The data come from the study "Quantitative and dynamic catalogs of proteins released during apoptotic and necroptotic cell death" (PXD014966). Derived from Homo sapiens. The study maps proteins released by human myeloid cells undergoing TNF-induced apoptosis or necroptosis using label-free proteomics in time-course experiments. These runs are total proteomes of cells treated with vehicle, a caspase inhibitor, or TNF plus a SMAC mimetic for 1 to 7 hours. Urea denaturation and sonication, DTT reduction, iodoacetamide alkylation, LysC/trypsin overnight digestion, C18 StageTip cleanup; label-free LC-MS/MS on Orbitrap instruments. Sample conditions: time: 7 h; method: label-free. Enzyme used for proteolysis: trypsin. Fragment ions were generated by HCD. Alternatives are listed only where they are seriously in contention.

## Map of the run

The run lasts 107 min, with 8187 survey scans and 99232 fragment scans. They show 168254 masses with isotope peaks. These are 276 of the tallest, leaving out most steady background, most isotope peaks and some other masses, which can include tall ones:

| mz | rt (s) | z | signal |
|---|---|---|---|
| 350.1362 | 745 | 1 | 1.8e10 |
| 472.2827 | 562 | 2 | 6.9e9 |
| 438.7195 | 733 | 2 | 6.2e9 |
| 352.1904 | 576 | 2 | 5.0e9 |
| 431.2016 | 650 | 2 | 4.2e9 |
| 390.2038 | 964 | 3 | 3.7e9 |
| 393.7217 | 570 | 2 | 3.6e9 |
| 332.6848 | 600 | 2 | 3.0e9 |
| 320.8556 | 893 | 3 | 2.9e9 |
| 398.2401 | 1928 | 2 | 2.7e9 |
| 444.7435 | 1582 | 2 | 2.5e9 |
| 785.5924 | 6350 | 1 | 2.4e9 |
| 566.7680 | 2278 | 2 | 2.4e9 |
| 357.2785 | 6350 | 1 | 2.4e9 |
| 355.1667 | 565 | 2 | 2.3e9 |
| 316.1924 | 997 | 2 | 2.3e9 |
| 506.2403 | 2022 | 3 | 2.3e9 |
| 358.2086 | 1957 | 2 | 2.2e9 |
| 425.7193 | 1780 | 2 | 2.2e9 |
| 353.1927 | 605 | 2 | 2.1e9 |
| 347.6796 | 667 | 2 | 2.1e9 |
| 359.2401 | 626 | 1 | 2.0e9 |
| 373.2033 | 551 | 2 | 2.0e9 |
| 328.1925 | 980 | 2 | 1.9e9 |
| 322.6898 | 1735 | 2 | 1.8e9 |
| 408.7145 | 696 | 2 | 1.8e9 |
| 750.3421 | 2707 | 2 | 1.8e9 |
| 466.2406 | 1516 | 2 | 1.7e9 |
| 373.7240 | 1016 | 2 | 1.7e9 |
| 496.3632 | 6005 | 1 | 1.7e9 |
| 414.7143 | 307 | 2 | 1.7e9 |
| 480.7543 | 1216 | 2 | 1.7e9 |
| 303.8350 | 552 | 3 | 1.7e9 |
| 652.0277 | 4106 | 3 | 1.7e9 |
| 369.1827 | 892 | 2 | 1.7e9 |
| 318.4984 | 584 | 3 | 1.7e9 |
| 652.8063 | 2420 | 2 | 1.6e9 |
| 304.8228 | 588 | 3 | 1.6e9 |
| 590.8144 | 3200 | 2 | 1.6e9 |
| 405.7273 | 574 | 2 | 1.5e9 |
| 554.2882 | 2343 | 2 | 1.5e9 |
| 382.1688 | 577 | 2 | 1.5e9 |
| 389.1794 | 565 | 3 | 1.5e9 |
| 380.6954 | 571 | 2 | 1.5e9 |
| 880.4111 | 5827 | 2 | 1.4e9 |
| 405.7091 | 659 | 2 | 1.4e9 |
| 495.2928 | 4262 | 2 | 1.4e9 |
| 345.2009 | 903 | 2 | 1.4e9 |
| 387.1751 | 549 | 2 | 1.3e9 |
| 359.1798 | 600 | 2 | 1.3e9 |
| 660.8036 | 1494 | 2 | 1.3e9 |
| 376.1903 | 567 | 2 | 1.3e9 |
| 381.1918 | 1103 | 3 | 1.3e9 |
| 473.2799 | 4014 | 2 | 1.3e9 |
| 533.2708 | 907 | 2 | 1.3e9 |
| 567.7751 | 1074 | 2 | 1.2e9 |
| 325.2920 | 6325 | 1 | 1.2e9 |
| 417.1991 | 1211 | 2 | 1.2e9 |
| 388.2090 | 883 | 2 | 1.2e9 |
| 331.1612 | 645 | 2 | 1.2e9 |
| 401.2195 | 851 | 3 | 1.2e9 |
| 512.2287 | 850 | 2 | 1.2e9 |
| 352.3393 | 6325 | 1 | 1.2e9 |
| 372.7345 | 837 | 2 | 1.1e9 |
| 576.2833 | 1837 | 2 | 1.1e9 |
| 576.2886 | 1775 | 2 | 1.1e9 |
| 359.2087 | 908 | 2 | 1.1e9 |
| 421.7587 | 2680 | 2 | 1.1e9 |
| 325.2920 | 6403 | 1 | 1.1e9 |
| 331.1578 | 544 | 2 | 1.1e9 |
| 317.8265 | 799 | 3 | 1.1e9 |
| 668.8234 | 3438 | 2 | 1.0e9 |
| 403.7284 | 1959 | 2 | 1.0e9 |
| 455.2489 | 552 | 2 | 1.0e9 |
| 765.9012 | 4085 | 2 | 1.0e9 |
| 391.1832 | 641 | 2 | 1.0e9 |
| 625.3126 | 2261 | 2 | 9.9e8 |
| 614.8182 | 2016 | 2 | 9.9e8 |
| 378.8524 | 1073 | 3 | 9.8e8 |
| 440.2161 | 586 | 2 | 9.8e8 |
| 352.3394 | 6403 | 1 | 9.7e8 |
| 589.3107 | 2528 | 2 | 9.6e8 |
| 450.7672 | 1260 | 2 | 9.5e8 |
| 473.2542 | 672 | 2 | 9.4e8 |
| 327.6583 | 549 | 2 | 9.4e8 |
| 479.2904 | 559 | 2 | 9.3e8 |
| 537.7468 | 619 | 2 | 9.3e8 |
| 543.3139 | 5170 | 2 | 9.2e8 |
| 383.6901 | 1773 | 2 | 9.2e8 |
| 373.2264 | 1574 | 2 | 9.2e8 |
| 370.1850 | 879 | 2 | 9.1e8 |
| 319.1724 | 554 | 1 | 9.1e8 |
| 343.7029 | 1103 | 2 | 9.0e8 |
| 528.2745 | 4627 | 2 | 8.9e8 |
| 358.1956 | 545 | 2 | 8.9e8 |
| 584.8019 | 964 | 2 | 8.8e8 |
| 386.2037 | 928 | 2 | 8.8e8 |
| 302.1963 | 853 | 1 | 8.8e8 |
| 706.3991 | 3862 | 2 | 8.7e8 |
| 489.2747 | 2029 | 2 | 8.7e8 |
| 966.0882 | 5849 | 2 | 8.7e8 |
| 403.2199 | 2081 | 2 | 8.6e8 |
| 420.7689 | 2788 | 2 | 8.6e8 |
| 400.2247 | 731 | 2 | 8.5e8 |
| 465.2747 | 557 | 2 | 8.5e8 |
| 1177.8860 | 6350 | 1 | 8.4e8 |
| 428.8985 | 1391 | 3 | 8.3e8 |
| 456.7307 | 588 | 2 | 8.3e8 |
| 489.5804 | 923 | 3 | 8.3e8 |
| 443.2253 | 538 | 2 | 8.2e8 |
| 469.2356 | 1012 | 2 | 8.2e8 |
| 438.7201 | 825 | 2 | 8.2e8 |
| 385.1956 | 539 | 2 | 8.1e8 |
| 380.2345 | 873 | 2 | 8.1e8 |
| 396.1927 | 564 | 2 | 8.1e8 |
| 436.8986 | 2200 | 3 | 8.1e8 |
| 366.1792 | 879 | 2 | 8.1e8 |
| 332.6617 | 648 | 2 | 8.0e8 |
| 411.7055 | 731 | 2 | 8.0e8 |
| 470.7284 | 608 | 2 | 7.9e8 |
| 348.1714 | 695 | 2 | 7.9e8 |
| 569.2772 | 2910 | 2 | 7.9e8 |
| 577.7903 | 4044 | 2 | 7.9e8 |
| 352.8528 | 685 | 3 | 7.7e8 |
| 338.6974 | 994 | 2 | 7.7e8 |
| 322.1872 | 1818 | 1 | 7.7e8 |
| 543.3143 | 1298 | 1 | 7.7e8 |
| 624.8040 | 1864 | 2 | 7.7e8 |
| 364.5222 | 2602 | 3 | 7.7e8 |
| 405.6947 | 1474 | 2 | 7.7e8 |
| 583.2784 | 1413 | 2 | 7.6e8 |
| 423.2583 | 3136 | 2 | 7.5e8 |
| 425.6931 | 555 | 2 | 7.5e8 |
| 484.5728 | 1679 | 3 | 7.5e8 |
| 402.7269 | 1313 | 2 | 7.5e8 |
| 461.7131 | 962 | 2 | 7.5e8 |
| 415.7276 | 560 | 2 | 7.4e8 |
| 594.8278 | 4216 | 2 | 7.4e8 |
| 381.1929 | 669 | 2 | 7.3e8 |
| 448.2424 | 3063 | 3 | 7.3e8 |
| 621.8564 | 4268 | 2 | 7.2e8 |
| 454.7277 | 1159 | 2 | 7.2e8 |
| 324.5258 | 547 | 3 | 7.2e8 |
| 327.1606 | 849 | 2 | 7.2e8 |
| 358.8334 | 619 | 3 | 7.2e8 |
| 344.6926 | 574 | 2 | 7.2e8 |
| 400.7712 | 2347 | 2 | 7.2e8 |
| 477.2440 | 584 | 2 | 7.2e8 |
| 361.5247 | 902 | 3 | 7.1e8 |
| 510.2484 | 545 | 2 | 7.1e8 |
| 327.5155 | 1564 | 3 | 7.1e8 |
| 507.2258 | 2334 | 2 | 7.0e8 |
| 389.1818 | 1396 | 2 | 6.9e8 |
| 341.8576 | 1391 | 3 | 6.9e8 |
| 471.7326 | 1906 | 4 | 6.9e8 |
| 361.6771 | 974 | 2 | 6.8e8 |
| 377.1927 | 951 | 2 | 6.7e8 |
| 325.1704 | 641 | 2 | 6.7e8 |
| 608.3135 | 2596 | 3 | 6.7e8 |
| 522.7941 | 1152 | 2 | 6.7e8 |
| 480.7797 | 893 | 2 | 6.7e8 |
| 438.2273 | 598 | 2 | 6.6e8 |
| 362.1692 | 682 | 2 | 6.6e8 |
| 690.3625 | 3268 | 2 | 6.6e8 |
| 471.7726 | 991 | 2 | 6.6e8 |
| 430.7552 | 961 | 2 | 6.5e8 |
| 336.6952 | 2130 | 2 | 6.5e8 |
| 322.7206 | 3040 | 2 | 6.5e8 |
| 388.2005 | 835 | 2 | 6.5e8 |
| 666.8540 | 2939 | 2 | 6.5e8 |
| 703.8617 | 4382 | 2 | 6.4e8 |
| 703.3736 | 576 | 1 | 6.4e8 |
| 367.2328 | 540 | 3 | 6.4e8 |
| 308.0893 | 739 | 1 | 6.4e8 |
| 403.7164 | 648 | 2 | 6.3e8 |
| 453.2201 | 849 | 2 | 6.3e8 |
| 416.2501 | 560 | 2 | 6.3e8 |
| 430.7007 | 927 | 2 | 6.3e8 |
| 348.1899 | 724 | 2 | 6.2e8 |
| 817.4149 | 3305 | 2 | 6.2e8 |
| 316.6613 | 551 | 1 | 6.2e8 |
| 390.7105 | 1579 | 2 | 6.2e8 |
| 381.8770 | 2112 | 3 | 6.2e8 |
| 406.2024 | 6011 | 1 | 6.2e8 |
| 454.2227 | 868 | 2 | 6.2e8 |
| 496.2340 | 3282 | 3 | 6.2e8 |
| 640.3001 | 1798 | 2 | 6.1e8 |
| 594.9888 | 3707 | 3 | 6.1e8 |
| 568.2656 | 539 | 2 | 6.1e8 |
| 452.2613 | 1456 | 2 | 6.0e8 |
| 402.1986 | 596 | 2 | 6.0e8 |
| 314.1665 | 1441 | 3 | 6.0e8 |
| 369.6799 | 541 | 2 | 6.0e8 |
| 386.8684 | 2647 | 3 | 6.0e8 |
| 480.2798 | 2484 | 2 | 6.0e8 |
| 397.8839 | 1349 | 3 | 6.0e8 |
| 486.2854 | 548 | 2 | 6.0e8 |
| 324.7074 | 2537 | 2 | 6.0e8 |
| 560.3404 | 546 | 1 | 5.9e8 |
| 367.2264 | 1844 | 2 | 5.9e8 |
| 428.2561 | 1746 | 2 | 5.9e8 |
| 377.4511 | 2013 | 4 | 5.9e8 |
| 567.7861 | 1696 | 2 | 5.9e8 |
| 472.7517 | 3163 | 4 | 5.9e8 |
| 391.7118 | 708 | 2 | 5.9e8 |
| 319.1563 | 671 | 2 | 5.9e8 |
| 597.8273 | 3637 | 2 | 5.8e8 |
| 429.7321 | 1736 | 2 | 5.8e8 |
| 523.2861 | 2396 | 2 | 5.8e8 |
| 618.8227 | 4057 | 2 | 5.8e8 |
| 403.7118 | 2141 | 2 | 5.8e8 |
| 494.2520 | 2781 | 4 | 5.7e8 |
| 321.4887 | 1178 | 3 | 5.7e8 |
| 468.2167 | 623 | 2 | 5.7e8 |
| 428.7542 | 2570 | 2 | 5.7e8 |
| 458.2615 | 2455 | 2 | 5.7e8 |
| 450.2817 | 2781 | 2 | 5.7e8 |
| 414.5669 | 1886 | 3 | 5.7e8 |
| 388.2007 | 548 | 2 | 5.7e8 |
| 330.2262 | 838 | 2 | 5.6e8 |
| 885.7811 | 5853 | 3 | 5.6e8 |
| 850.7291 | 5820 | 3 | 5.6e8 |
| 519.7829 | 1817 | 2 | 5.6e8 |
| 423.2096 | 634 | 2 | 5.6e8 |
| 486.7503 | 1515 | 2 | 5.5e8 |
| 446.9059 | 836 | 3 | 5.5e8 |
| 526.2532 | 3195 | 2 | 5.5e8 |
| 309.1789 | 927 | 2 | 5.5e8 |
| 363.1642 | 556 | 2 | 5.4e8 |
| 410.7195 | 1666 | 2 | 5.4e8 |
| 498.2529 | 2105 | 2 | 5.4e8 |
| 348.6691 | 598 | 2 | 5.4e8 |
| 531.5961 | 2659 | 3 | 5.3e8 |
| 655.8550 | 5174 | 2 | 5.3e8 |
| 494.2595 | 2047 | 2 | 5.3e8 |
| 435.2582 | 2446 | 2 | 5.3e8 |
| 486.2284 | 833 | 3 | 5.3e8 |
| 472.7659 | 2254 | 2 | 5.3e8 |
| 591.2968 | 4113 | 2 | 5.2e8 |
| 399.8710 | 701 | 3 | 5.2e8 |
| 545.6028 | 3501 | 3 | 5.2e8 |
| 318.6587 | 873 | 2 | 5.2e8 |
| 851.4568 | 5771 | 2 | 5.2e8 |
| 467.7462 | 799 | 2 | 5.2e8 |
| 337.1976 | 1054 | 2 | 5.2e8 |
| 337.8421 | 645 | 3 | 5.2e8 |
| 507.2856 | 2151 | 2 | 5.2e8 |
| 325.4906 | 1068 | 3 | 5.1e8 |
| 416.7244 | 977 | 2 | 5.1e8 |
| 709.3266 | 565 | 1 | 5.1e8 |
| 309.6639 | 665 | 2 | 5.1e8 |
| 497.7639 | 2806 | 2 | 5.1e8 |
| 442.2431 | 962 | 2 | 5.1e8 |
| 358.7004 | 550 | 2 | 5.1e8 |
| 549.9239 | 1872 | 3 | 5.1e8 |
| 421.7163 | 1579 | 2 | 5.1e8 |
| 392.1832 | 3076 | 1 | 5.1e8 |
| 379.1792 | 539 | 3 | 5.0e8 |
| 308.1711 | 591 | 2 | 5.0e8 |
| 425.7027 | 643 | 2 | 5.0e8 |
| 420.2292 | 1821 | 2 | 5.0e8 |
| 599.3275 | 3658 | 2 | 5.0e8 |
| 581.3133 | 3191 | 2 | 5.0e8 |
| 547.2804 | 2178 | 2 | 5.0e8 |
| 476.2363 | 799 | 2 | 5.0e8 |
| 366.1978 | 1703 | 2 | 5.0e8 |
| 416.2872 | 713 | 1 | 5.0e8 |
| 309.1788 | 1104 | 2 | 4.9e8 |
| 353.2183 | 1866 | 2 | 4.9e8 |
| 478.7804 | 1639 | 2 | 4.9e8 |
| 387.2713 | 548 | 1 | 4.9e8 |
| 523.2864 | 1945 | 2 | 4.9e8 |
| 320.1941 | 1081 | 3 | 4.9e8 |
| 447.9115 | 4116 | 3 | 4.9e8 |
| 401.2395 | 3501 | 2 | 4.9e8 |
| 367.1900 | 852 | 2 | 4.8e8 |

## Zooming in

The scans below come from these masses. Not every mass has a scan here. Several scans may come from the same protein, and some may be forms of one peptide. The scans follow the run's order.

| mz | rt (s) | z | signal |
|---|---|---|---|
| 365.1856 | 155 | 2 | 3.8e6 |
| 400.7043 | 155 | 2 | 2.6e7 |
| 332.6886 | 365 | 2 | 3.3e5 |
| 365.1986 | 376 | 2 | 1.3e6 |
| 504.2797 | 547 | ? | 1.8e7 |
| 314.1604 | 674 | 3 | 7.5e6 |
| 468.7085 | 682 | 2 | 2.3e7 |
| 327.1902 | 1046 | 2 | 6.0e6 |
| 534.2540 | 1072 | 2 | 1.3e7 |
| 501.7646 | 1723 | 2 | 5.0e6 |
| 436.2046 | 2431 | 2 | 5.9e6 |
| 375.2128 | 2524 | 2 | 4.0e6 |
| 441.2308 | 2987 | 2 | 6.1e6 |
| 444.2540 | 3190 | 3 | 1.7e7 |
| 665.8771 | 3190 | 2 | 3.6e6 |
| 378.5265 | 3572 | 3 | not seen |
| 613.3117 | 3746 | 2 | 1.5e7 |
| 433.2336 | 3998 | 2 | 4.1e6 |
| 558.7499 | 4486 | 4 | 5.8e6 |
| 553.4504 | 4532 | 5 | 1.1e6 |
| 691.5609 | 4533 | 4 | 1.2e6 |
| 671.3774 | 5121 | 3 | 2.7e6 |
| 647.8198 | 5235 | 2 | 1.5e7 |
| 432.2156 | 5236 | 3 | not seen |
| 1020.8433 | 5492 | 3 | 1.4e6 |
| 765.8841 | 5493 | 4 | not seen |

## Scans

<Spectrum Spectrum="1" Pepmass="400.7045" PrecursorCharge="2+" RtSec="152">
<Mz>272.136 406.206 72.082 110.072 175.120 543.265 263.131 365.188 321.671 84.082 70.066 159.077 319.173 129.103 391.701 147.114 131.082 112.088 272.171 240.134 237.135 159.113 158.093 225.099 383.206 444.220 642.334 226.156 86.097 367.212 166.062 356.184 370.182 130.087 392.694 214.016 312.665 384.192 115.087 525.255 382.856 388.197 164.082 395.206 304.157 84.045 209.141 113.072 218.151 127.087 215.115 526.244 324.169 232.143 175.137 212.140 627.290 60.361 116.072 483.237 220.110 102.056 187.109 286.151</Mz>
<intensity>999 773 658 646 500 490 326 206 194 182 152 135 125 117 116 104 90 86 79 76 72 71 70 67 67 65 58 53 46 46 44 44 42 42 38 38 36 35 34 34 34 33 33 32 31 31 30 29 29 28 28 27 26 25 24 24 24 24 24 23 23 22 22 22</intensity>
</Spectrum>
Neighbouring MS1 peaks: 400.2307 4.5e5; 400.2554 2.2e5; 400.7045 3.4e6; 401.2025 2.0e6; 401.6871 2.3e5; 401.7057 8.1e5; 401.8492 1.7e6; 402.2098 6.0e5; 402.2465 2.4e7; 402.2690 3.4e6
Fragment ions: {"y1 +R": 175.120, "y2 +G": 232.143, "y3 +S": 319.173, "y4 +S": 406.206, "y5 +H": 543.265, "y5^2": 272.136, "y6 +V": 642.334, "y6^2": 321.671, "y7^2 +S": 365.188, "b2 +AS": 159.077, "b4 +VH": 395.206, "y1-17": 158.093, "y2-17": 215.115, "y4-18": 388.197, "y5-18": 525.255, "y5-17": 526.244, "y5-18^2": 263.131, "y6-18^2": 312.665, "y7-18^2": 356.184, "b3-18": 240.134, "a2": 131.082, "a4": 367.212, "prec-18^2": 391.701, "SV-28 internal": 159.113, "SV internal": 187.109, "VH-28 internal": 209.141, "HS internal": 225.099, "VH internal": 237.135, "SVH internal": 324.169, "imm V": 72.082, "imm H": 110.072, "imm R-17": 112.088}
Candidates:
1. ASVHSSGR [near certain]
From: FACT complex subunit SPT16 (SUPT16H, Q9Y5B9)

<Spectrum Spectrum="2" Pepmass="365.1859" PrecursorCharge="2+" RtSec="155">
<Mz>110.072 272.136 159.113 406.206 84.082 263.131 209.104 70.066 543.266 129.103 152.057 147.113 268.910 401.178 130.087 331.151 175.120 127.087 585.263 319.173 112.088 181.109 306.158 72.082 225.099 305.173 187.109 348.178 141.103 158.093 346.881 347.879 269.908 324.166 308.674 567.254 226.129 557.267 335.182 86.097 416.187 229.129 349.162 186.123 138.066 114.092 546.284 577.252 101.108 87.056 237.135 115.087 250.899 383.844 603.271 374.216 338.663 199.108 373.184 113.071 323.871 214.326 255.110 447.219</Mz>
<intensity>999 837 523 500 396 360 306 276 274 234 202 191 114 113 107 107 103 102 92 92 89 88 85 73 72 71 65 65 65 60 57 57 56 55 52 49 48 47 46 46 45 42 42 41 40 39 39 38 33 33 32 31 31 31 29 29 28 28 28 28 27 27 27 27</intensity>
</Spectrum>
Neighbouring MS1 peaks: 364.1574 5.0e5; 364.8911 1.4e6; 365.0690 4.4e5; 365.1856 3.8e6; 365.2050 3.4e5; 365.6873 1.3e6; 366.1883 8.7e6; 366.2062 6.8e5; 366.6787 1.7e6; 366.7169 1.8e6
Relative to scan 1, the neutral mass is about 71.04 Da lighter. The two peak together, so the shorter may have broken off the longer in the ion source. Recurring here: that scan's y1, y3, y4, y5 and y5^2. Moved by the same mass: that scan's b4 to 324.166 (b3 here).
Fragment ions: {"y1 +R": 175.120, "y3 +SG": 319.173, "y4 +S": 406.206, "y5 +H": 543.266, "y5^2": 272.136, "b2 +SV": 187.109, "b3 +H": 324.166, "y1-17": 158.093, "y5-18^2": 263.131, "b3-18": 306.158, "a2": 159.113, "HS internal": 225.099, "VH internal": 237.135, "imm V": 72.082, "imm H": 110.072, "imm R-17": 112.088}
Candidates:
1. SVHSSGR [likely]
From: FACT complex subunit SPT16 (SUPT16H, Q9Y5B9), if the peptide is right

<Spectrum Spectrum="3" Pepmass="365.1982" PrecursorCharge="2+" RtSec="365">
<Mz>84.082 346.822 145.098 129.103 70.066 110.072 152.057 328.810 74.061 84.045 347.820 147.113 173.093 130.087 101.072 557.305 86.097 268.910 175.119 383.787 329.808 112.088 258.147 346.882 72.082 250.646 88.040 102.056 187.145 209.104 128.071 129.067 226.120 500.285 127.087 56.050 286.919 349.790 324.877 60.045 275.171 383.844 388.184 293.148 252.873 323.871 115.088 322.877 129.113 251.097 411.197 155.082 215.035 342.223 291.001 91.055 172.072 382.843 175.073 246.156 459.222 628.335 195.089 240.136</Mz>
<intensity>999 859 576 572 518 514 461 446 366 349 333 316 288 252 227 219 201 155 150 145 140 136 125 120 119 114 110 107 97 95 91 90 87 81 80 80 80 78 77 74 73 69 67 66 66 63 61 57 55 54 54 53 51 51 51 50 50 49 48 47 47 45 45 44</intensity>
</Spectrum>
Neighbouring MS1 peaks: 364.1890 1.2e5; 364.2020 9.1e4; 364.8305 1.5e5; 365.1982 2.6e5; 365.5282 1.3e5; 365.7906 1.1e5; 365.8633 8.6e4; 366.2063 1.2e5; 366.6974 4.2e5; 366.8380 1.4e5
Fragment ions: {"y1 +K": 147.113, "y2 +Q": 275.171, "y4 +PQ": 500.285, "y4^2": 250.646, "y5 +G": 557.305, "b2 +TA": 173.093, "y1-18": 129.103, "y1-17": 130.087, "y2-17": 258.147, "b2-18": 155.082, "a1": 74.061, "a2": 145.098, "AGP internal": 226.120, "GPQQ internal": 411.197, "imm P": 70.066, "imm Q-17": 84.045, "imm K-17": 84.082, "imm Q": 101.072}
Candidates:
1. TAGPQQK [near certain]
From: Mortality factor 4-like protein 2 (MORF4L2, Q15014)

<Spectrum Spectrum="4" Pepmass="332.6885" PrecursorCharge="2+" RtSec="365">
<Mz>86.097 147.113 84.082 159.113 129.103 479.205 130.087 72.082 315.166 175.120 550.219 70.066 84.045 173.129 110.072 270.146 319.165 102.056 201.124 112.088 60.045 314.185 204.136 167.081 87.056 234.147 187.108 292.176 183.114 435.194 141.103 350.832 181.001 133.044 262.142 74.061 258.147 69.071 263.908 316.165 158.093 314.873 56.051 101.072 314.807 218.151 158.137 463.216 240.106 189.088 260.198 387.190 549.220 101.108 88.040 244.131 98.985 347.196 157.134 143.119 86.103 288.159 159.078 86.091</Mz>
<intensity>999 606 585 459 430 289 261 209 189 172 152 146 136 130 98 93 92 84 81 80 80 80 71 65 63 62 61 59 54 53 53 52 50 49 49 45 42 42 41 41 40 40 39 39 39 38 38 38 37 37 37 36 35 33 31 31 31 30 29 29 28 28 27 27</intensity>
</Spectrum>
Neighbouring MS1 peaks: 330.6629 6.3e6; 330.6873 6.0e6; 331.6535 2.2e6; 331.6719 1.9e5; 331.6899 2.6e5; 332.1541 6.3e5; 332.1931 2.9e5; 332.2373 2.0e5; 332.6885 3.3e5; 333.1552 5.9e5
Fragment ions: -
Candidates: unidentified

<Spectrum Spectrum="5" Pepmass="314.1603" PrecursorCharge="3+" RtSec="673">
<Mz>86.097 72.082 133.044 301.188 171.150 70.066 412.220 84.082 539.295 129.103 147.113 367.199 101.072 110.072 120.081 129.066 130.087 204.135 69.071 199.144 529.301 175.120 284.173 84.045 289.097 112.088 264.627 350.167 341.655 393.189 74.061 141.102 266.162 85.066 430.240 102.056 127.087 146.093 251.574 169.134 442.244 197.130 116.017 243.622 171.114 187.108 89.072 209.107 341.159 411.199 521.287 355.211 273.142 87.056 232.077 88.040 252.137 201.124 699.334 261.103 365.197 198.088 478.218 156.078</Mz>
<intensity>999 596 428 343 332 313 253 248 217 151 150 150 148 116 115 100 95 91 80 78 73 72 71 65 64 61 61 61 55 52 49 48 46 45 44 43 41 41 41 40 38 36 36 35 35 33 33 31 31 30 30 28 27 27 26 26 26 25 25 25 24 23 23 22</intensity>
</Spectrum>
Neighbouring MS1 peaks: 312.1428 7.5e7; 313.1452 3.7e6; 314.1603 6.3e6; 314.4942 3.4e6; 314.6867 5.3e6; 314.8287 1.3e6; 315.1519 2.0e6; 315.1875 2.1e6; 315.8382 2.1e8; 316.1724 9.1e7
Fragment ions: {"y1 +K": 147.113, "y1^2": 74.061, "y2 +H": 284.173, "y3 +A": 355.211, "y4 +S": 442.244, "y5 +P": 539.295, "y6 +C(+57.02)": 699.334, "y6^2": 350.167, "b2 +IG": 171.114, "y1-18": 129.103, "y1-17": 130.087, "y2-18": 266.162, "y5-18": 521.287, "y6-18^2": 341.159, "y6-17^2": 341.655, "GAC(+57.02) internal": 289.097, "PSAH internal": 393.189, "imm P": 70.066, "imm K-17": 84.082, "imm L/I": 86.097, "imm H": 110.072, "imm C(cam)": 133.044}
Candidates:
1. IGAC(+57.02)PSAHK [near certain]
From: Prosaposin (PSAP, P07602)

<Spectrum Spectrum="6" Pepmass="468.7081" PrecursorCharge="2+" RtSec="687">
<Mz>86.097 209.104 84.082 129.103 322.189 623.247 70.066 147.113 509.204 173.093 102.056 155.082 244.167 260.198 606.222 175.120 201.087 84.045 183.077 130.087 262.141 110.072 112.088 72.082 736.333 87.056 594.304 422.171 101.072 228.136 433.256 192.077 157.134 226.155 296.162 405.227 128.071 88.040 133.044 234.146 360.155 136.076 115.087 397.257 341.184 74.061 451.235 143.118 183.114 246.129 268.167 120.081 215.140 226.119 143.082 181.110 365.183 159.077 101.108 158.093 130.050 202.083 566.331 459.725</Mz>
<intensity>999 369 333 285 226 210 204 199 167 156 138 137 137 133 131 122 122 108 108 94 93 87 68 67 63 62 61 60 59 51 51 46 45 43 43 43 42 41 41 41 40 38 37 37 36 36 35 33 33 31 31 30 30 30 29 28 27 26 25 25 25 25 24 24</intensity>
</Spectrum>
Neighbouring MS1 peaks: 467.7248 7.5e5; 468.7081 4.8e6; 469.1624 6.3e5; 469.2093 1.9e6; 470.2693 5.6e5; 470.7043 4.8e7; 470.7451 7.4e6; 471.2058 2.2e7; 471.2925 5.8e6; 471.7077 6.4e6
Fragment ions: {"y1 +K": 147.113, "y2 +S": 234.146, "y4 +C(+57.02)D": 509.204, "b2 +KP": 226.155, "y1-18": 129.103, "y1-17": 130.087, "y5-18": 606.222, "b3-17": 296.162, "a1": 101.108, "imm P": 70.066, "imm K-17": 84.082, "imm D": 88.040, "imm C(cam)": 133.044}
Candidates:
1. KPSDC(+57.02)DSK [likely]
From: Rhodopsin kinase GRK7 (GRK7, Q8WTQ7), if the peptide is right

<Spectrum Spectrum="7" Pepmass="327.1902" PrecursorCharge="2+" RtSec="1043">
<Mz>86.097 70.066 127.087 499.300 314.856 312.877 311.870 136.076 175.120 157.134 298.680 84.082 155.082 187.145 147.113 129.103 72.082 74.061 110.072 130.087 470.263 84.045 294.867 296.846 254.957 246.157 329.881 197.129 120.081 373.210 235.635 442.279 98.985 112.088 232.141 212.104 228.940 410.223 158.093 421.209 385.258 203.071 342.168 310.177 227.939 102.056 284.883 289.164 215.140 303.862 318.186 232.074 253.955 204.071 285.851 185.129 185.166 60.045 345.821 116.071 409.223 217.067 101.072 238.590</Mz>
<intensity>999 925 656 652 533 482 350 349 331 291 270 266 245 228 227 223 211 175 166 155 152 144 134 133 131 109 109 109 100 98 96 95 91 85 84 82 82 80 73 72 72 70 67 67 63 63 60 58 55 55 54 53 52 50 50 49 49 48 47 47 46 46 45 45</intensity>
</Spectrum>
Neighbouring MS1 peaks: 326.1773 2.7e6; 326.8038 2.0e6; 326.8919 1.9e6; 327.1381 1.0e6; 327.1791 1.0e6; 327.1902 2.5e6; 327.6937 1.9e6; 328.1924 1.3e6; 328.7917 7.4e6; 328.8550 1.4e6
Fragment ions: {"y1 +R": 175.120, "y3 +PL": 385.258, "y4 +G": 442.279, "y5 +G": 499.300, "y6^2 +P": 298.680, "b2 +GP": 155.082, "b3 +G": 212.104, "y1-17": 158.093, "a2": 127.087, "prec-18^2": 318.186, "imm P": 70.066, "imm L/I": 86.097, "imm R-17": 112.088}
Candidates:
1. GPGGPLR [very likely]
2. GPGPLGR [long shot]
From: Neurabin-2 (PPP1R9B, Q96SB3)

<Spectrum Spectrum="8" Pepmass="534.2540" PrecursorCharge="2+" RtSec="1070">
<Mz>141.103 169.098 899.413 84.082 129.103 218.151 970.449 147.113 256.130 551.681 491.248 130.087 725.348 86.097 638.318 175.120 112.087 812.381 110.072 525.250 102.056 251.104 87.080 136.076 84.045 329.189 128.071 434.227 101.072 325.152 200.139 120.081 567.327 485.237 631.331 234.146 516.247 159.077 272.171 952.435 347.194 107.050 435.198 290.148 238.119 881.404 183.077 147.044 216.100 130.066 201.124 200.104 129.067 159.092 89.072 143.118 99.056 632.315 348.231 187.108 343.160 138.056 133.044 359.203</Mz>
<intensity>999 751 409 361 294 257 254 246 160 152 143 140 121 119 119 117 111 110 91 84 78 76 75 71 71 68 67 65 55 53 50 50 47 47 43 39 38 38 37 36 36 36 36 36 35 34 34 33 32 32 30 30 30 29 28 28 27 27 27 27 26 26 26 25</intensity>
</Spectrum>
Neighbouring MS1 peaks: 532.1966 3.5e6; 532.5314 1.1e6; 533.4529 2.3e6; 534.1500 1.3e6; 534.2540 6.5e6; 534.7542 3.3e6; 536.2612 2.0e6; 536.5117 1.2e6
Fragment ions: {"y1 +K": 147.113, "y2 +A": 218.151, "y3 +E": 347.194, "y4 +S": 434.227, "y5 +G": 491.248, "y6 +F": 638.318, "y7 +S": 725.348, "y8 +S": 812.381, "y9 +S": 899.413, "y10 +A": 970.449, "b2 +PA": 169.098, "b3 +S": 256.130, "b4 +S": 343.160, "y1-18": 129.103, "y1-17": 130.087, "y2-18": 200.139, "y2-17": 201.124, "y9-18": 881.404, "y10-18": 952.435, "b3-18": 238.119, "b4-18": 325.152, "a2": 141.103, "prec-18^2": 525.250, "AS internal": 159.077, "imm E-18": 84.045, "imm K-17": 84.082, "imm E": 102.056, "imm F": 120.081}
Candidates:
1. PASSSFGSEAK [near certain]
From: Ribosomal biogenesis protein LAS1L (LAS1L, Q9Y4W2)

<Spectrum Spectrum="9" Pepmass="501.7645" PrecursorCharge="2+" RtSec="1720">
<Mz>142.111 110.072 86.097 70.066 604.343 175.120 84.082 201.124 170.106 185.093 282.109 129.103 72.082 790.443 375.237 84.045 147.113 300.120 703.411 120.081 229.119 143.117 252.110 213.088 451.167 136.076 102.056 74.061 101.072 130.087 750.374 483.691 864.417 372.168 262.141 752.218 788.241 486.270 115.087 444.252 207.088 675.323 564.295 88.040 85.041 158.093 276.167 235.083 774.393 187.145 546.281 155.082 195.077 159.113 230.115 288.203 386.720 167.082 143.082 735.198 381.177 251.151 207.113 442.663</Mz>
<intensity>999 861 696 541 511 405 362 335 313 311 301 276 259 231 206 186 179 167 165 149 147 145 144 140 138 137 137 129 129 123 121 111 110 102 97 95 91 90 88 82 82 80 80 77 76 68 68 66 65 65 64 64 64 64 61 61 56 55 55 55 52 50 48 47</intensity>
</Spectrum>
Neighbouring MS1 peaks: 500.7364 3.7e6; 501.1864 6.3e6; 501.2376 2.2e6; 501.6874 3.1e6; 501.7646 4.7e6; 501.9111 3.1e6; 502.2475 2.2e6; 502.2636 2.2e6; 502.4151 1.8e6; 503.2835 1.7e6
Fragment ions: {"y1 +R": 175.120, "y2 +T": 276.167, "y3 +V": 375.237, "y5 +TQ": 604.343, "y6 +V": 703.411, "y7 +S": 790.443, "y8^2 +P": 444.252, "b2 +DP": 213.088, "b3 +S": 300.120, "y1-17": 158.093, "y4-17": 486.270, "y7-18^2": 386.720, "b2-18": 195.077, "b3-18": 282.109, "b4-18": 381.177, "a1": 88.040, "a2": 185.093, "imm P": 70.066, "imm V": 72.082, "imm T": 74.061, "imm Q-17": 84.045, "imm Q": 101.072}
Candidates:
1. DPSVTQVTR [near certain]
From: Secretory carrier-associated membrane protein 1 (SCAMP1, O15126)

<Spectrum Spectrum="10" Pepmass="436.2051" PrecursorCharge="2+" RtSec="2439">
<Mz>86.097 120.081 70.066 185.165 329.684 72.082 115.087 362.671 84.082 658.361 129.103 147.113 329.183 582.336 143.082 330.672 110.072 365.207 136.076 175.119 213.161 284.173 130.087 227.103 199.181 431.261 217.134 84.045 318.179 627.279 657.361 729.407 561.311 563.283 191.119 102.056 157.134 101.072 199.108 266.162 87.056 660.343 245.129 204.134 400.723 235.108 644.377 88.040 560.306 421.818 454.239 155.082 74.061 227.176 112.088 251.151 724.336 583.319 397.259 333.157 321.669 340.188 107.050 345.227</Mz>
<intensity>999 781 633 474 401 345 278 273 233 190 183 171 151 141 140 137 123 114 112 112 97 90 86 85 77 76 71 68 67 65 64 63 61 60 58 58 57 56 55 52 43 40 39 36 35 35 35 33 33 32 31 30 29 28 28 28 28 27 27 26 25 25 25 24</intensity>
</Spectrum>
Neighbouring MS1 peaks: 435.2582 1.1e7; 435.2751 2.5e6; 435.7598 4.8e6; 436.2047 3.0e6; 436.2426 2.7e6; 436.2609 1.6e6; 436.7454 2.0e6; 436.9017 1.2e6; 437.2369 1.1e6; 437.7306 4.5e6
Fragment ions: {"y1 +K": 147.113, "y5": 627.279, "y6 +P": 724.336, "y6^2": 362.671, "b2 +FP": 245.129, "y1-18": 129.103, "y1-17": 130.087, "y5-64": 563.283, "y6-64^2": 330.672, "a2": 217.134, "imm P": 70.066, "imm E-18": 84.045, "imm K-17": 84.082, "imm E": 102.056, "imm F": 120.081}
Candidates:
1. FPGEFM(+15.99)K [very likely]
From: FACT complex subunit SPT16 (SUPT16H, Q9Y5B9)

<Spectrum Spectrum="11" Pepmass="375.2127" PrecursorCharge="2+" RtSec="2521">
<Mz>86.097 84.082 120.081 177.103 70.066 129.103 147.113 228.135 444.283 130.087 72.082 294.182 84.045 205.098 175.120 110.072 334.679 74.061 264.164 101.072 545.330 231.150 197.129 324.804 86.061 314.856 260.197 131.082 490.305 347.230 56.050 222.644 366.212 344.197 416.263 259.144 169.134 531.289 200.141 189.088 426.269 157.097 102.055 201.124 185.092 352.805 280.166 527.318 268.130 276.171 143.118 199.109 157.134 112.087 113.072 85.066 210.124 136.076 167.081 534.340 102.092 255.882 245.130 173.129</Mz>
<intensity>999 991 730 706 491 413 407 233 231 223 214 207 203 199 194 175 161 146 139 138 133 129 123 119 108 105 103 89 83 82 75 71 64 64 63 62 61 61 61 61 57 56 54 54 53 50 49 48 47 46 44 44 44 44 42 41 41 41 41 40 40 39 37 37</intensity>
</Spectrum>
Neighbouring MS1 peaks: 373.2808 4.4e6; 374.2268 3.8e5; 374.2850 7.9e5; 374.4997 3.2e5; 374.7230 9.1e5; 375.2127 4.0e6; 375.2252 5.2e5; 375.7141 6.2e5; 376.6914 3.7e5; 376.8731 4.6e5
Fragment ions: {"y1 +K": 147.113, "y2 +L": 260.197, "y3 +S": 347.230, "y4 +P": 444.283, "y4^2": 222.644, "y5 +T": 545.330, "b2 +GF": 205.098, "y1-18": 129.103, "y1-17": 130.087, "y4-18": 426.269, "y5-18": 527.318, "y5-18^2": 264.164, "a2": 177.103, "prec-18^2": 366.212, "PS-28 internal": 157.097, "PS-18 internal": 167.081, "SL-28 internal": 173.129, "PS internal": 185.092, "TP internal": 199.109, "SL internal": 201.124, "imm P": 70.066, "imm T": 74.061, "imm K-17": 84.082, "imm L/I": 86.097, "imm F": 120.081}
Candidates:
1. GFTPSLK [near certain]
From: Long-chain-fatty-acid--CoA ligase 5 (ACSL5, Q9ULC5)

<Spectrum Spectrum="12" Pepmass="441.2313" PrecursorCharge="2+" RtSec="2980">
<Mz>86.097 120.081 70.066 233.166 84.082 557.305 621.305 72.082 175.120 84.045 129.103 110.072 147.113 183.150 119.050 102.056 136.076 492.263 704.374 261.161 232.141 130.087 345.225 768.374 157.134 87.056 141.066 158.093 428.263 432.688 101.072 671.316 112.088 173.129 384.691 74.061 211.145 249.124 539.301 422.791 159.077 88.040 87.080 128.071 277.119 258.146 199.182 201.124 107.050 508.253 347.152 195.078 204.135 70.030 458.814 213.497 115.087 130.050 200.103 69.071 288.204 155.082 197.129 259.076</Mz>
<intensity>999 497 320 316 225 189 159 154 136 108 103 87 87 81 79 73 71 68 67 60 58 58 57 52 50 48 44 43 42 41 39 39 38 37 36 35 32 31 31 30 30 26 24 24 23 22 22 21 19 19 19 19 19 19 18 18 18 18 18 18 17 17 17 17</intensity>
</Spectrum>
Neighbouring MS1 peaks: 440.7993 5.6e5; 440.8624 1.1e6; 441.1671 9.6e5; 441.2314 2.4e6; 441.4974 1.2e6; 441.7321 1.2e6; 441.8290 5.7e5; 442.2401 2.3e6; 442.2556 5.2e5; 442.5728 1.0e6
Fragment ions: {"y1 +R": 175.120, "y2 +G": 232.141, "y3 +L": 345.225, "y4 +M(+15.99)": 492.263, "y5 +E": 621.305, "y6 +F": 768.374, "y6^2": 384.691, "b2 +LF": 261.161, "y1-17": 158.093, "y4-64": 428.263, "y5-64": 557.305, "y6-64": 704.374, "a2": 233.166, "FE-28 internal": 249.124, "FE internal": 277.119, "imm E-18": 84.045, "imm L/I": 86.097, "imm E": 102.056, "imm R-17": 112.088, "imm F": 120.081}
Candidates:
1. LFEM(+15.99)LGR [near certain]
From: Actin nucleation-promoting factor WAS (WAS, P42768)

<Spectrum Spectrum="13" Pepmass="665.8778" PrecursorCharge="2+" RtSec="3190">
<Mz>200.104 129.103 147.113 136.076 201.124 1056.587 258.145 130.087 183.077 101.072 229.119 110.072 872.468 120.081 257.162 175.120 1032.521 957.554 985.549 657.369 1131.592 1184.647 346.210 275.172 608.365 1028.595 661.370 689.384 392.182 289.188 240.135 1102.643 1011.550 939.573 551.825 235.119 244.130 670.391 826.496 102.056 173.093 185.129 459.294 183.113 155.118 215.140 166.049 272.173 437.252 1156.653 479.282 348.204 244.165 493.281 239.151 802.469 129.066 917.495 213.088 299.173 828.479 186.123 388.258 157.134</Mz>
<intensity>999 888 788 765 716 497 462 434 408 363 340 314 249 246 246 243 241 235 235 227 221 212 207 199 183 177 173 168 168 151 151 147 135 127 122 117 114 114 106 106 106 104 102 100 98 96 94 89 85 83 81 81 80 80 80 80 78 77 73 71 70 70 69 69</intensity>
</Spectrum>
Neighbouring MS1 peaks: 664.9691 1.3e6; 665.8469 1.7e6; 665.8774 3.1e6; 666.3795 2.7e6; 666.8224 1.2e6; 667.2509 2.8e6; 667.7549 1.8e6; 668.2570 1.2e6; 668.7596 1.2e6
Fragment ions: {"y1 +K": 147.113, "y2 +Q": 275.172, "y3 +A": 346.210, "y4 +I": 459.294, "y6 +PN": 670.391, "y7 +R": 826.496, "y8 +I": 939.573, "y9 +Y": 1102.643, "y9^2": 551.825, "y10^2 +L": 608.365, "b2 +DL": 229.119, "b3 +Y": 392.182, "b5 +IR": 661.370, "b7 +PN": 872.468, "b8 +I": 985.549, "b8^2": 493.281, "b9 +A": 1056.587, "b10 +Q": 1184.647, "y1-18": 129.103, "y1-17": 130.087, "y2-18": 257.162, "y2-17": 258.145, "a2": 201.124, "a8": 957.554, "a9": 1028.595, "a10": 1156.653, "prec-17^2": 657.369, "IA-28 internal": 157.134, "IA internal": 185.129, "AQ internal": 200.104, "NIA internal": 299.173, "imm Q": 101.072, "imm Y": 136.076}
Candidates:
1. DLYIRPNIAQK [near certain]
From: FACT complex subunit SPT16 (SUPT16H, Q9Y5B9)

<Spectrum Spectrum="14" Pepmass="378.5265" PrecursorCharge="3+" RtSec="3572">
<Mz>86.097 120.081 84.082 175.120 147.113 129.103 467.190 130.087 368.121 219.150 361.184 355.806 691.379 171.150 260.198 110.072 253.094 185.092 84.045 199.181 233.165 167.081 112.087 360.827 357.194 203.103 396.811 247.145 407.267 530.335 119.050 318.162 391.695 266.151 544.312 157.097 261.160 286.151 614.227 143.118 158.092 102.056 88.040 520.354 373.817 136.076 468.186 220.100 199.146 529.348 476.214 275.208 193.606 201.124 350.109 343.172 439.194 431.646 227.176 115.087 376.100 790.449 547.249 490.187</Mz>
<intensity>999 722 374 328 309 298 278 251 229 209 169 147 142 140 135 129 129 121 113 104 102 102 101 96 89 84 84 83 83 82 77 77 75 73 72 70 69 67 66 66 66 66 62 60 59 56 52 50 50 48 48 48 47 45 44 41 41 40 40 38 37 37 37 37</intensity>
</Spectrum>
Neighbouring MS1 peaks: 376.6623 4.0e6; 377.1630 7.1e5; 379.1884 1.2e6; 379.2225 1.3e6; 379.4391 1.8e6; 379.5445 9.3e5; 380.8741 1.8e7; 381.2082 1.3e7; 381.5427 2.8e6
Fragment ions: {"y1 +K": 147.113, "y2 +L": 260.198, "y3 +F": 407.267, "y4 +L": 520.354, "b2 +DH": 253.094, "b3 +D": 368.121, "b4 +V": 467.190, "b5 +M(+15.99)": 614.227, "y1-18": 129.103, "y1-17": 130.087, "b3-18": 350.109, "a1": 88.040, "a4": 439.194, "prec-64^3": 357.194, "LF-28 internal": 233.165, "LF internal": 261.160, "imm K-17": 84.082, "imm L/I": 86.097, "imm H": 110.072, "imm F": 120.081}
Candidates:
1. DHDVM(+15.99)LFLK [near certain]
From: Ubiquitin carboxyl-terminal hydrolase 7 (USP7, Q93009)

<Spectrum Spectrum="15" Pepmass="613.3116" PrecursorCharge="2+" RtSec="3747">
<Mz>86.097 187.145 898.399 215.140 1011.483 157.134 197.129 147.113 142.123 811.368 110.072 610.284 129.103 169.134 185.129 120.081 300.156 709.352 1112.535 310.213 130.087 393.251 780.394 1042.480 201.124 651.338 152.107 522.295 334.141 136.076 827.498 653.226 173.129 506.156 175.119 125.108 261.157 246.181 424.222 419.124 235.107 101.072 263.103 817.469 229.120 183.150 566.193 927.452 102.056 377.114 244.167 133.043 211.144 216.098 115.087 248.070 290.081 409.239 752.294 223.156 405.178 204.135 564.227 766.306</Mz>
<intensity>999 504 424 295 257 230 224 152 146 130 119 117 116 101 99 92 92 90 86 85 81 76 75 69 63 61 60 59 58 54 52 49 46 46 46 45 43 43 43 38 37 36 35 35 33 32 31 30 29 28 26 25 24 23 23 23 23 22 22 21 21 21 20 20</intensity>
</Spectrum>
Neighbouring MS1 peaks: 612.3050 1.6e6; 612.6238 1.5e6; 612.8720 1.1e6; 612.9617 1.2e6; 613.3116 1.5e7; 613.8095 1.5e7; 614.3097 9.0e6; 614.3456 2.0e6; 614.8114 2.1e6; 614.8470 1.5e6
Fragment ions: {"y1 +K": 147.113, "y2 +V": 246.181, "y3 +F": 393.251, "y4 +E": 522.295, "y5 +E": 651.338, "y6 +C(+57.02)": 811.368, "y7 +S": 898.399, "y8 +L": 1011.483, "y9 +T": 1112.535, "b2 +LT": 215.140, "y1-18": 129.103, "y1-17": 130.087, "b2-18": 197.129, "b3-18": 310.213, "a2": 187.145, "LS-28 internal": 173.129, "LS internal": 201.124, "SC(+57.02) internal": 248.070, "C(+57.02)E internal": 290.081, "SC(+57.02)E internal": 377.114, "C(+57.02)EE internal": 419.124, "SC(+57.02)EE internal": 506.156, "C(+57.02)EEF internal": 566.193, "imm L/I": 86.097, "imm E": 102.056, "imm F": 120.081, "imm C(cam)": 133.043}
Candidates:
1. LTLSC(+57.02)EEFVK [near certain]
From: Persulfide dioxygenase ETHE1, mitochondrial (ETHE1, O95571)
Probable co-eluting peptide: ALDFAVGEYNK/2 at m/z 613.81, with b2 185.129, y2 261.157, b3 300.156, y3 424.222, y5 610.284, y6 709.352, y7 780.394

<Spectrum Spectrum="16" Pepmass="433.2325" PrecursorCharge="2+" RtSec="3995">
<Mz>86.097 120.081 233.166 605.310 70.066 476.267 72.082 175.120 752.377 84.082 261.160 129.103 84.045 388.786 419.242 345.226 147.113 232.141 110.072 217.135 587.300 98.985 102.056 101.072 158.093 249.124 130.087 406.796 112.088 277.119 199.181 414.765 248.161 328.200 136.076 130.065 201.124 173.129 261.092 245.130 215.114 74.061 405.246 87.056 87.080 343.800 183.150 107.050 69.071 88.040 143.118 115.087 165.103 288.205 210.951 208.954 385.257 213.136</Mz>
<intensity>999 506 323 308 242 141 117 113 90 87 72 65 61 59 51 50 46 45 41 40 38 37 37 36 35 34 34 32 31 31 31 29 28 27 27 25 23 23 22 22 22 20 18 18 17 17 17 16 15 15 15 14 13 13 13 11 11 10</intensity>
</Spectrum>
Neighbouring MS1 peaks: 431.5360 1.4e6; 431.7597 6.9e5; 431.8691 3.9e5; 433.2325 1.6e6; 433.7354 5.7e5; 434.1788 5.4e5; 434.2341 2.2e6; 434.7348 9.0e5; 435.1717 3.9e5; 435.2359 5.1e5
Relative to scan 12, the neutral mass is about 16.00 Da lighter. The peaks in common include scan 12's b2, y1, y2 and y3. Shifted by that mass: that scan's y4 to 476.267, y5 to 605.310, y6 to 752.377.
Fragment ions: {"y1 +R": 175.120, "y2 +G": 232.141, "y3 +L": 345.226, "y4 +M": 476.267, "y5 +E": 605.310, "y6 +F": 752.377, "b2 +LF": 261.160, "y1-17": 158.093, "y2-17": 215.114, "y3-17": 328.200, "y5-18": 587.300, "a2": 233.166, "FE-28 internal": 249.124, "EM internal": 261.092, "FE internal": 277.119, "imm E-18": 84.045, "imm L/I": 86.097, "imm E": 102.056, "imm R-17": 112.088, "imm F": 120.081}
Candidates:
1. LFEMLGR [near certain]
From: Actin nucleation-promoting factor WAS (WAS, P42768)

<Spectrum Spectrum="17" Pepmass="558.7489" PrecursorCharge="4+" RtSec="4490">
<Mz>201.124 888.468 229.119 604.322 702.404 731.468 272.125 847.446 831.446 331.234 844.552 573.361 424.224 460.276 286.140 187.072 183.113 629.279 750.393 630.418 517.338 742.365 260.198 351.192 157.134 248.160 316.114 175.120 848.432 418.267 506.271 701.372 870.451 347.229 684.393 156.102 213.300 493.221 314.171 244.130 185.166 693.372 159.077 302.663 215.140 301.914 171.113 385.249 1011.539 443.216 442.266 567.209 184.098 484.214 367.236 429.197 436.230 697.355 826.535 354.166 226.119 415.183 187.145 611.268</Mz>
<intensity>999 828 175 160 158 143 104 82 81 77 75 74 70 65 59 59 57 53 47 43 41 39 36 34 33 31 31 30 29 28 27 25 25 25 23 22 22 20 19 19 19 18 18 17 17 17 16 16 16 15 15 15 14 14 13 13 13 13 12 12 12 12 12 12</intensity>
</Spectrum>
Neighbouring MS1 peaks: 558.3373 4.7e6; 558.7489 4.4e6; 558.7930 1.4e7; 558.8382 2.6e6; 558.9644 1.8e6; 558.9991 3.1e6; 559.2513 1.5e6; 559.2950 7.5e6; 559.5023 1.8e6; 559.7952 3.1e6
Fragment ions: -
Candidates: no confident match
Several fragments fit a peptide of similar m/z: GDVLTIVAVTK/2 at m/z 558.34, with y2 248.160, b3 272.125, y3 347.229, y4 418.267, y5 517.338, y6 630.418, y7 731.468, y8 844.552

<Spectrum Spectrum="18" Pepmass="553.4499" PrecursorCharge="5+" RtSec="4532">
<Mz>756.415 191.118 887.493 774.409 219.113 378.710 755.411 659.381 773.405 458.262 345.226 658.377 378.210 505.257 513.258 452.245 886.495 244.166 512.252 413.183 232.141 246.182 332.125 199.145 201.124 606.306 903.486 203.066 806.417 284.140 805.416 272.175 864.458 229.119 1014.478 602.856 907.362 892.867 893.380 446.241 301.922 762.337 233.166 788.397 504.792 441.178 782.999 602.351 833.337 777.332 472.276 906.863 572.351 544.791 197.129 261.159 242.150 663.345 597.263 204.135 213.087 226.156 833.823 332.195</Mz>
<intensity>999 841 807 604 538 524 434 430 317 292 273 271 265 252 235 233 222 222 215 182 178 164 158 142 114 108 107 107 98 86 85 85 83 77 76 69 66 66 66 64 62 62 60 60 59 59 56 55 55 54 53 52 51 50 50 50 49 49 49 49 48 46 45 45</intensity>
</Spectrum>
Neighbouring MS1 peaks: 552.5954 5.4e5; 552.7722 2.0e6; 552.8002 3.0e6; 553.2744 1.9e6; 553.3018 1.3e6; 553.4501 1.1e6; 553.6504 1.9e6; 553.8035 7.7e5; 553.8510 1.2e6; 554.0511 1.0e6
Fragment ions: {"y2 +GR": 232.141, "y3 +L": 345.226, "y4 +C(+57.02)": 505.257, "y5 +T": 606.306, "y9": 1014.478, "y13^2": 762.337, "y19^3": 782.999, "b2 +VV": 199.145}
Candidates:
1. VVAFWM(+15.99)EHSHDQEHGGFFTC(+57.02)LGR [very likely]
From: N-acylglucosamine 2-epimerase (RENBP, P51606)

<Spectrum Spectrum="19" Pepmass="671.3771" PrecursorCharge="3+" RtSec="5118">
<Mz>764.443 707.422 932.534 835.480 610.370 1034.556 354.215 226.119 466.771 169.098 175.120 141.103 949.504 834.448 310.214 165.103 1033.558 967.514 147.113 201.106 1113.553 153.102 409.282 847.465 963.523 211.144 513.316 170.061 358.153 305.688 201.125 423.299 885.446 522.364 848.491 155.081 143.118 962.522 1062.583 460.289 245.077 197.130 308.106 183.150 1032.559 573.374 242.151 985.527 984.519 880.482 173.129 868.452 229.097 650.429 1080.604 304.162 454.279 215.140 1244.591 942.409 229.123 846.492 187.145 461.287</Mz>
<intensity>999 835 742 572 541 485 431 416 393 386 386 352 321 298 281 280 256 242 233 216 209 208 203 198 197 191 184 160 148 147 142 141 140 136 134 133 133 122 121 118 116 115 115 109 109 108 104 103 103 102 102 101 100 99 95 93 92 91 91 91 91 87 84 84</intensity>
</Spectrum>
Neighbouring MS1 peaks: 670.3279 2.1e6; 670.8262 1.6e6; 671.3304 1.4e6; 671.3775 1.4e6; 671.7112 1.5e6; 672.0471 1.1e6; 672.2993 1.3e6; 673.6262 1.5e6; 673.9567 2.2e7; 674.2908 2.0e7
Fragment ions: {"y1 +R": 175.120, "y4 +PQI": 513.316, "y5 +P": 610.370, "y5^2": 305.688, "y6 +P": 707.422, "y6^2": 354.215, "y7 +G": 764.443, "y8 +A": 835.480, "y9 +P": 932.534, "y9^2": 466.771, "b2 +VP": 197.130, "b3 +I": 310.214, "b4 +V": 409.282, "b5 +I": 522.364, "b6 +Q": 650.429, "b8 +DD": 880.482, "b9 +S": 967.514, "b10 +L": 1080.604, "b9-18": 949.504, "b10-18": 1062.583, "PA-28 internal": 141.103, "GP internal": 155.081, "PA internal": 169.098, "SL-28 internal": 173.129, "PI-28 internal": 183.150, "SL internal": 201.125, "PI internal": 211.144, "PQ internal": 226.119, "IQ internal": 242.151, "PIVI internal": 423.299}
Candidates:
1. VPIVIQDDSLPAGPPPQIR [near certain]
From: SUZ RNA-binding domain-containing (SZRD1, Q7Z422)

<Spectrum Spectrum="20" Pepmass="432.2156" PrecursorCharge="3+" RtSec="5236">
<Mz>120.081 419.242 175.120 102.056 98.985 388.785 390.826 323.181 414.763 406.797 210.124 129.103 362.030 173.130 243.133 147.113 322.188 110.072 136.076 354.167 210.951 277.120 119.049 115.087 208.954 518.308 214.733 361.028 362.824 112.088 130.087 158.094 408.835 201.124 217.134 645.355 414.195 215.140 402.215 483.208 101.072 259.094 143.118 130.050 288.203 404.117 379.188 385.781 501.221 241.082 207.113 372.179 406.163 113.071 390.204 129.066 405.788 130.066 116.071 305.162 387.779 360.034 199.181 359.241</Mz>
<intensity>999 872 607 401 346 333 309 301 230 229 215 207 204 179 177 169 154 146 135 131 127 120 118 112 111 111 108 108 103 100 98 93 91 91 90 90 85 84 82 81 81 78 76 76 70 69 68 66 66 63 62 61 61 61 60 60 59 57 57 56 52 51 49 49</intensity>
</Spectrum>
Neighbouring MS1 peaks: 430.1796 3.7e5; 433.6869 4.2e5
Fragment ions: {"y1 +R": 175.120, "y2 +F": 322.188, "y3 +P": 419.242, "y3^2": 210.124, "y4 +V": 518.308, "b2 +EE": 259.094, "b3 +L": 372.179, "b4 +E": 501.221, "y1-17": 158.094, "y2-17": 305.162, "y3-17": 402.215, "b2-18": 241.082, "b3-18": 354.167, "b4-18": 483.208, "a1": 102.056, "EL-28 internal": 215.140, "EL internal": 243.133, "EF internal": 277.120, "LEF internal": 390.204, "EFE internal": 406.163, "imm R-17": 112.088, "imm F": 120.081}
Candidates:
1. EELEFEVPFR [near certain]
From: FACT complex subunit SPT16 (SUPT16H, Q9Y5B9)

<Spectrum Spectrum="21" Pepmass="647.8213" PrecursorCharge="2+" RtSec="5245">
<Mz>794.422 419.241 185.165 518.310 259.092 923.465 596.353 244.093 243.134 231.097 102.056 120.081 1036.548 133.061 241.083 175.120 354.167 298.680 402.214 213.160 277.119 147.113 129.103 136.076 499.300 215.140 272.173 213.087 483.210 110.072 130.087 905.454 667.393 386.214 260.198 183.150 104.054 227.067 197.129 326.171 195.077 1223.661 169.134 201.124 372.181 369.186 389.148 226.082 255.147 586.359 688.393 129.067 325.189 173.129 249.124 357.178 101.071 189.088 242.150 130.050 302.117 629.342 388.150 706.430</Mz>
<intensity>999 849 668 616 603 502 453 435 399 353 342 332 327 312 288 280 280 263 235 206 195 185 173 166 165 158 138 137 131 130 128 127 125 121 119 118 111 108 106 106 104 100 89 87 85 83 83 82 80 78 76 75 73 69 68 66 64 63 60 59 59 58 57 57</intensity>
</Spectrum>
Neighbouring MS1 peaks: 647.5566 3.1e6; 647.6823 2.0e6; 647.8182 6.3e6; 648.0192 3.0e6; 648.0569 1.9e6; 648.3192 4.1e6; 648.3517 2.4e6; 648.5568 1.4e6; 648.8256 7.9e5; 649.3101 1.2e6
Same neutral mass as scan 20, in a different charge state and at about the same time. Recurring here: that scan's b2, b3, y1, y3 and y4.
Fragment ions: {"y1 +R": 175.120, "y3 +PF": 419.241, "y4 +V": 518.310, "y6 +FE": 794.422, "y7 +E": 923.465, "y8 +L": 1036.548, "b2 +EE": 259.092, "b3 +L": 372.181, "y3-17": 402.214, "y5-18": 629.342, "y7-18": 905.454, "b2-18": 241.083, "b3-18": 354.167, "b4-18": 483.210, "a1": 102.056, "a2": 231.097, "VP-28 internal": 169.134, "VP internal": 197.129, "EL-28 internal": 215.140, "EL internal": 243.134, "EF-28 internal": 249.124, "EF internal": 277.119, "EVP internal": 326.171, "imm F": 120.081}
Candidates:
1. EELEFEVPFR [near certain]
From: FACT complex subunit SPT16 (SUPT16H, Q9Y5B9)

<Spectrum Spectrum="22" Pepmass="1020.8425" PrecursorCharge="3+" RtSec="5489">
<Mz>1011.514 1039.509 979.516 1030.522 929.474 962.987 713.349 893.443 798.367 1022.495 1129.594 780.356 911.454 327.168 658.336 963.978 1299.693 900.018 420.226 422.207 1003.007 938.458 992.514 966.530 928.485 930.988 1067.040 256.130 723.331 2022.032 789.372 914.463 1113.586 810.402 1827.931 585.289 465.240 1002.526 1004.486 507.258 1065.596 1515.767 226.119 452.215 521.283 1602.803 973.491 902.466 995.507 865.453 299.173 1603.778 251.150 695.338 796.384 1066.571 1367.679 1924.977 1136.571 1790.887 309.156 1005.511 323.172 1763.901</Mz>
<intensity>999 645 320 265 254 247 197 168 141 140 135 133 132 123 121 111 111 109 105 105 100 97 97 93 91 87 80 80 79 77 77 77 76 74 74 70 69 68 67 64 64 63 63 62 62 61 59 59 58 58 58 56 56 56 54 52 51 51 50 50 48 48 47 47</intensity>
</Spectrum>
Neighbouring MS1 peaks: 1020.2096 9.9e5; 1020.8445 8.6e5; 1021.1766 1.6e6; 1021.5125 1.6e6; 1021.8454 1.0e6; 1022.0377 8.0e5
Fragment ions: {"y3 +M(+15.99)QK": 422.207, "y4 +V": 521.283, "y5 +H": 658.336, "y6 +M": 789.372, "y7 +L": 902.466, "y8 +A": 973.491, "y9 +G": 1030.522, "y10 +V": 1129.594, "y12 +GL": 1299.693, "y14 +SE": 1515.767, "y15 +S": 1602.803, "y17 +PQ": 1827.931, "y17^2": 914.463, "y18 +P": 1924.977, "y18^2": 962.987, "y19 +P": 2022.032, "y19^2": 1011.514, "y26^2": 1367.679, "b3 +TPG": 256.130, "b4 +A": 327.168, "b9": 798.367, "b10 +L": 911.454, "b11 +Q": 1039.509, "b12 +P": 1136.571, "y9-17^2": 507.258, "y10-64": 1065.596, "y18-64^2": 930.988, "y19-64^2": 979.516, "y19-17^2": 1003.007, "y20-17^2": 1067.040, "b4-18": 309.156, "b9-18": 780.356, "b10-18": 893.443, "b11-17": 1022.495, "a4": 299.173, "QP internal": 226.119, "QPP internal": 323.172, "QPPP internal": 420.226, "PGAPE internal": 452.215, "PESSAL internal": 585.289}
Candidates:
1. TPGAPESSALQPPPQSSEGLVGALMHVM(+15.99)QK [near certain]
From: Actin nucleation-promoting factor WAS (WAS, P42768)

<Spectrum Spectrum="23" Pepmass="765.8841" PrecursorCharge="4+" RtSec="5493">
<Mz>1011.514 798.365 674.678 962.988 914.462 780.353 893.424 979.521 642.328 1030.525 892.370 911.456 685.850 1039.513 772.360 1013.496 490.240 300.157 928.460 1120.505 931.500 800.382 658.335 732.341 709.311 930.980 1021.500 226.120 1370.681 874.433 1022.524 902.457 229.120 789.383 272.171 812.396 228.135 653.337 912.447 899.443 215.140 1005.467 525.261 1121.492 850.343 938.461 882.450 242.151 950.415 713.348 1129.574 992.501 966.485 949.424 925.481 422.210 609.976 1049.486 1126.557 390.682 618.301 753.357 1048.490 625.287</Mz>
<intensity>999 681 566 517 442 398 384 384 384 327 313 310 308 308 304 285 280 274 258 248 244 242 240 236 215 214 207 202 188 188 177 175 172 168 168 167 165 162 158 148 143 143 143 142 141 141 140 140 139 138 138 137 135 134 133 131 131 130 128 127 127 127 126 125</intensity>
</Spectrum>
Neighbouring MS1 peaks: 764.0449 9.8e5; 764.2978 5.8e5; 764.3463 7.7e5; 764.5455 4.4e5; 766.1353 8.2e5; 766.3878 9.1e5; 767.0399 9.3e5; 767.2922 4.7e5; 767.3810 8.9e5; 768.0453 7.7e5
The same neutral mass as scan 22, at another charge and at about the same time. Recurring here: that scan's y5, y6, y7, y9, y10, y17^2, y18^2 and y19^2.
Fragment ions: {"y3 +M(+15.99)QK": 422.210, "y5 +HV": 658.335, "y6 +M": 789.383, "y7 +L": 902.457, "y9 +GA": 1030.525, "y10 +V": 1129.574, "y17^2": 914.462, "y17^3": 609.976, "y18^2 +P": 962.988, "y18^3": 642.328, "y19^2 +P": 1011.514, "y19^3": 674.678, "b9": 798.365, "b10 +L": 911.456, "b11 +Q": 1039.513, "y6-17": 772.360, "y9-17": 1013.496, "y19-64^2": 979.521, "b8-18": 709.311, "b9-18": 780.353, "b10-18": 893.424, "b11-18": 1021.500, "a3": 228.135, "QP internal": 226.120, "LQ internal": 242.151, "EGL internal": 300.157}
Candidates:
1. TPGAPESSALQPPPQSSEGLVGALMHVM(+15.99)QK [very likely]
From: Actin nucleation-promoting factor WAS (WAS, P42768)
Probable co-eluting peptide: ITSLTEVVC(+57.02)GLDLC(+57.02)NQGNSGR/3 at m/z 765.04, with b2 215.140, y5 490.240, y6 618.301, y7 732.341, y8 892.370

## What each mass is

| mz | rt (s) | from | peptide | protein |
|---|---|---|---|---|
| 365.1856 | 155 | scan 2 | SVHSSGR (uncertain) | SUPT16H, if the peptide is right |
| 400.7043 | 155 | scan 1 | ASVHSSGR | SUPT16H |
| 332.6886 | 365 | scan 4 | unlabelled | - |
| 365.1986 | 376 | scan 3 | TAGPQQK | MORF4L2 |
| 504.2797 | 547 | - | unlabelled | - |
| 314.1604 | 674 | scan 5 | IGAC(+57.02)PSAHK | PSAP |
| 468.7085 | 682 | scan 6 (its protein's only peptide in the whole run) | KPSDC(+57.02)DSK (uncertain) | GRK7, if the peptide is right (rests on one peptide) |
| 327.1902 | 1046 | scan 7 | GPGGPLR | PPP1R9B |
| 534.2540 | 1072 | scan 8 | PASSSFGSEAK | LAS1L |
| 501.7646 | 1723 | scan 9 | DPSVTQVTR | SCAMP1 |
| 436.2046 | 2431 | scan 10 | FPGEFM(+15.99)K | SUPT16H |
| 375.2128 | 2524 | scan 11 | GFTPSLK | ACSL5 |
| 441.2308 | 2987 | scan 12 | LFEM(+15.99)LGR | WAS |
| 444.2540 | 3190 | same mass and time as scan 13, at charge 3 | DLYIRPNIAQK | SUPT16H |
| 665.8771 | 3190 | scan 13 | DLYIRPNIAQK | SUPT16H |
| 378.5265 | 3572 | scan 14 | DHDVM(+15.99)LFLK | USP7 |
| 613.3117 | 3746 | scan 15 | LTLSC(+57.02)EEFVK | ETHE1 |
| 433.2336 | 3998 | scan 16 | LFEMLGR | WAS |
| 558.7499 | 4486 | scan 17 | unlabelled | - |
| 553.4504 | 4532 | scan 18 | VVAFWM(+15.99)EHSHDQEHGGFFTC(+57.02)LGR | RENBP |
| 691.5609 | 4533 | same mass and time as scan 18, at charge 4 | VVAFWM(+15.99)EHSHDQEHGGFFTC(+57.02)LGR | RENBP |
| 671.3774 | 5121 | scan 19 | VPIVIQDDSLPAGPPPQIR | SZRD1 |
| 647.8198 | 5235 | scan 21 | EELEFEVPFR | SUPT16H |
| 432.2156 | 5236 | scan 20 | EELEFEVPFR | SUPT16H |
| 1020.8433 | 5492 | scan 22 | TPGAPESSALQPPPQSSEGLVGALMHVM(+15.99)QK | WAS |
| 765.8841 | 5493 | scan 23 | TPGAPESSALQPPPQSSEGLVGALMHVM(+15.99)QK | WAS |

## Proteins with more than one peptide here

- Scans 1, 10, 13, 20 and 21: 4 peptides of FACT complex subunit SPT16 (SUPT16H, Q9Y5B9). These scans cover residues 142-148, 664-674, 793-802 and 1022-1029 of its 1047 residues. Scan 2 may belong here too.
- Scans 12, 16, 22 and 23: 2 peptides of Actin nucleation-promoting factor WAS (WAS, P42768). These scans cover residues 35-41 and 447-476 of its 502 residues.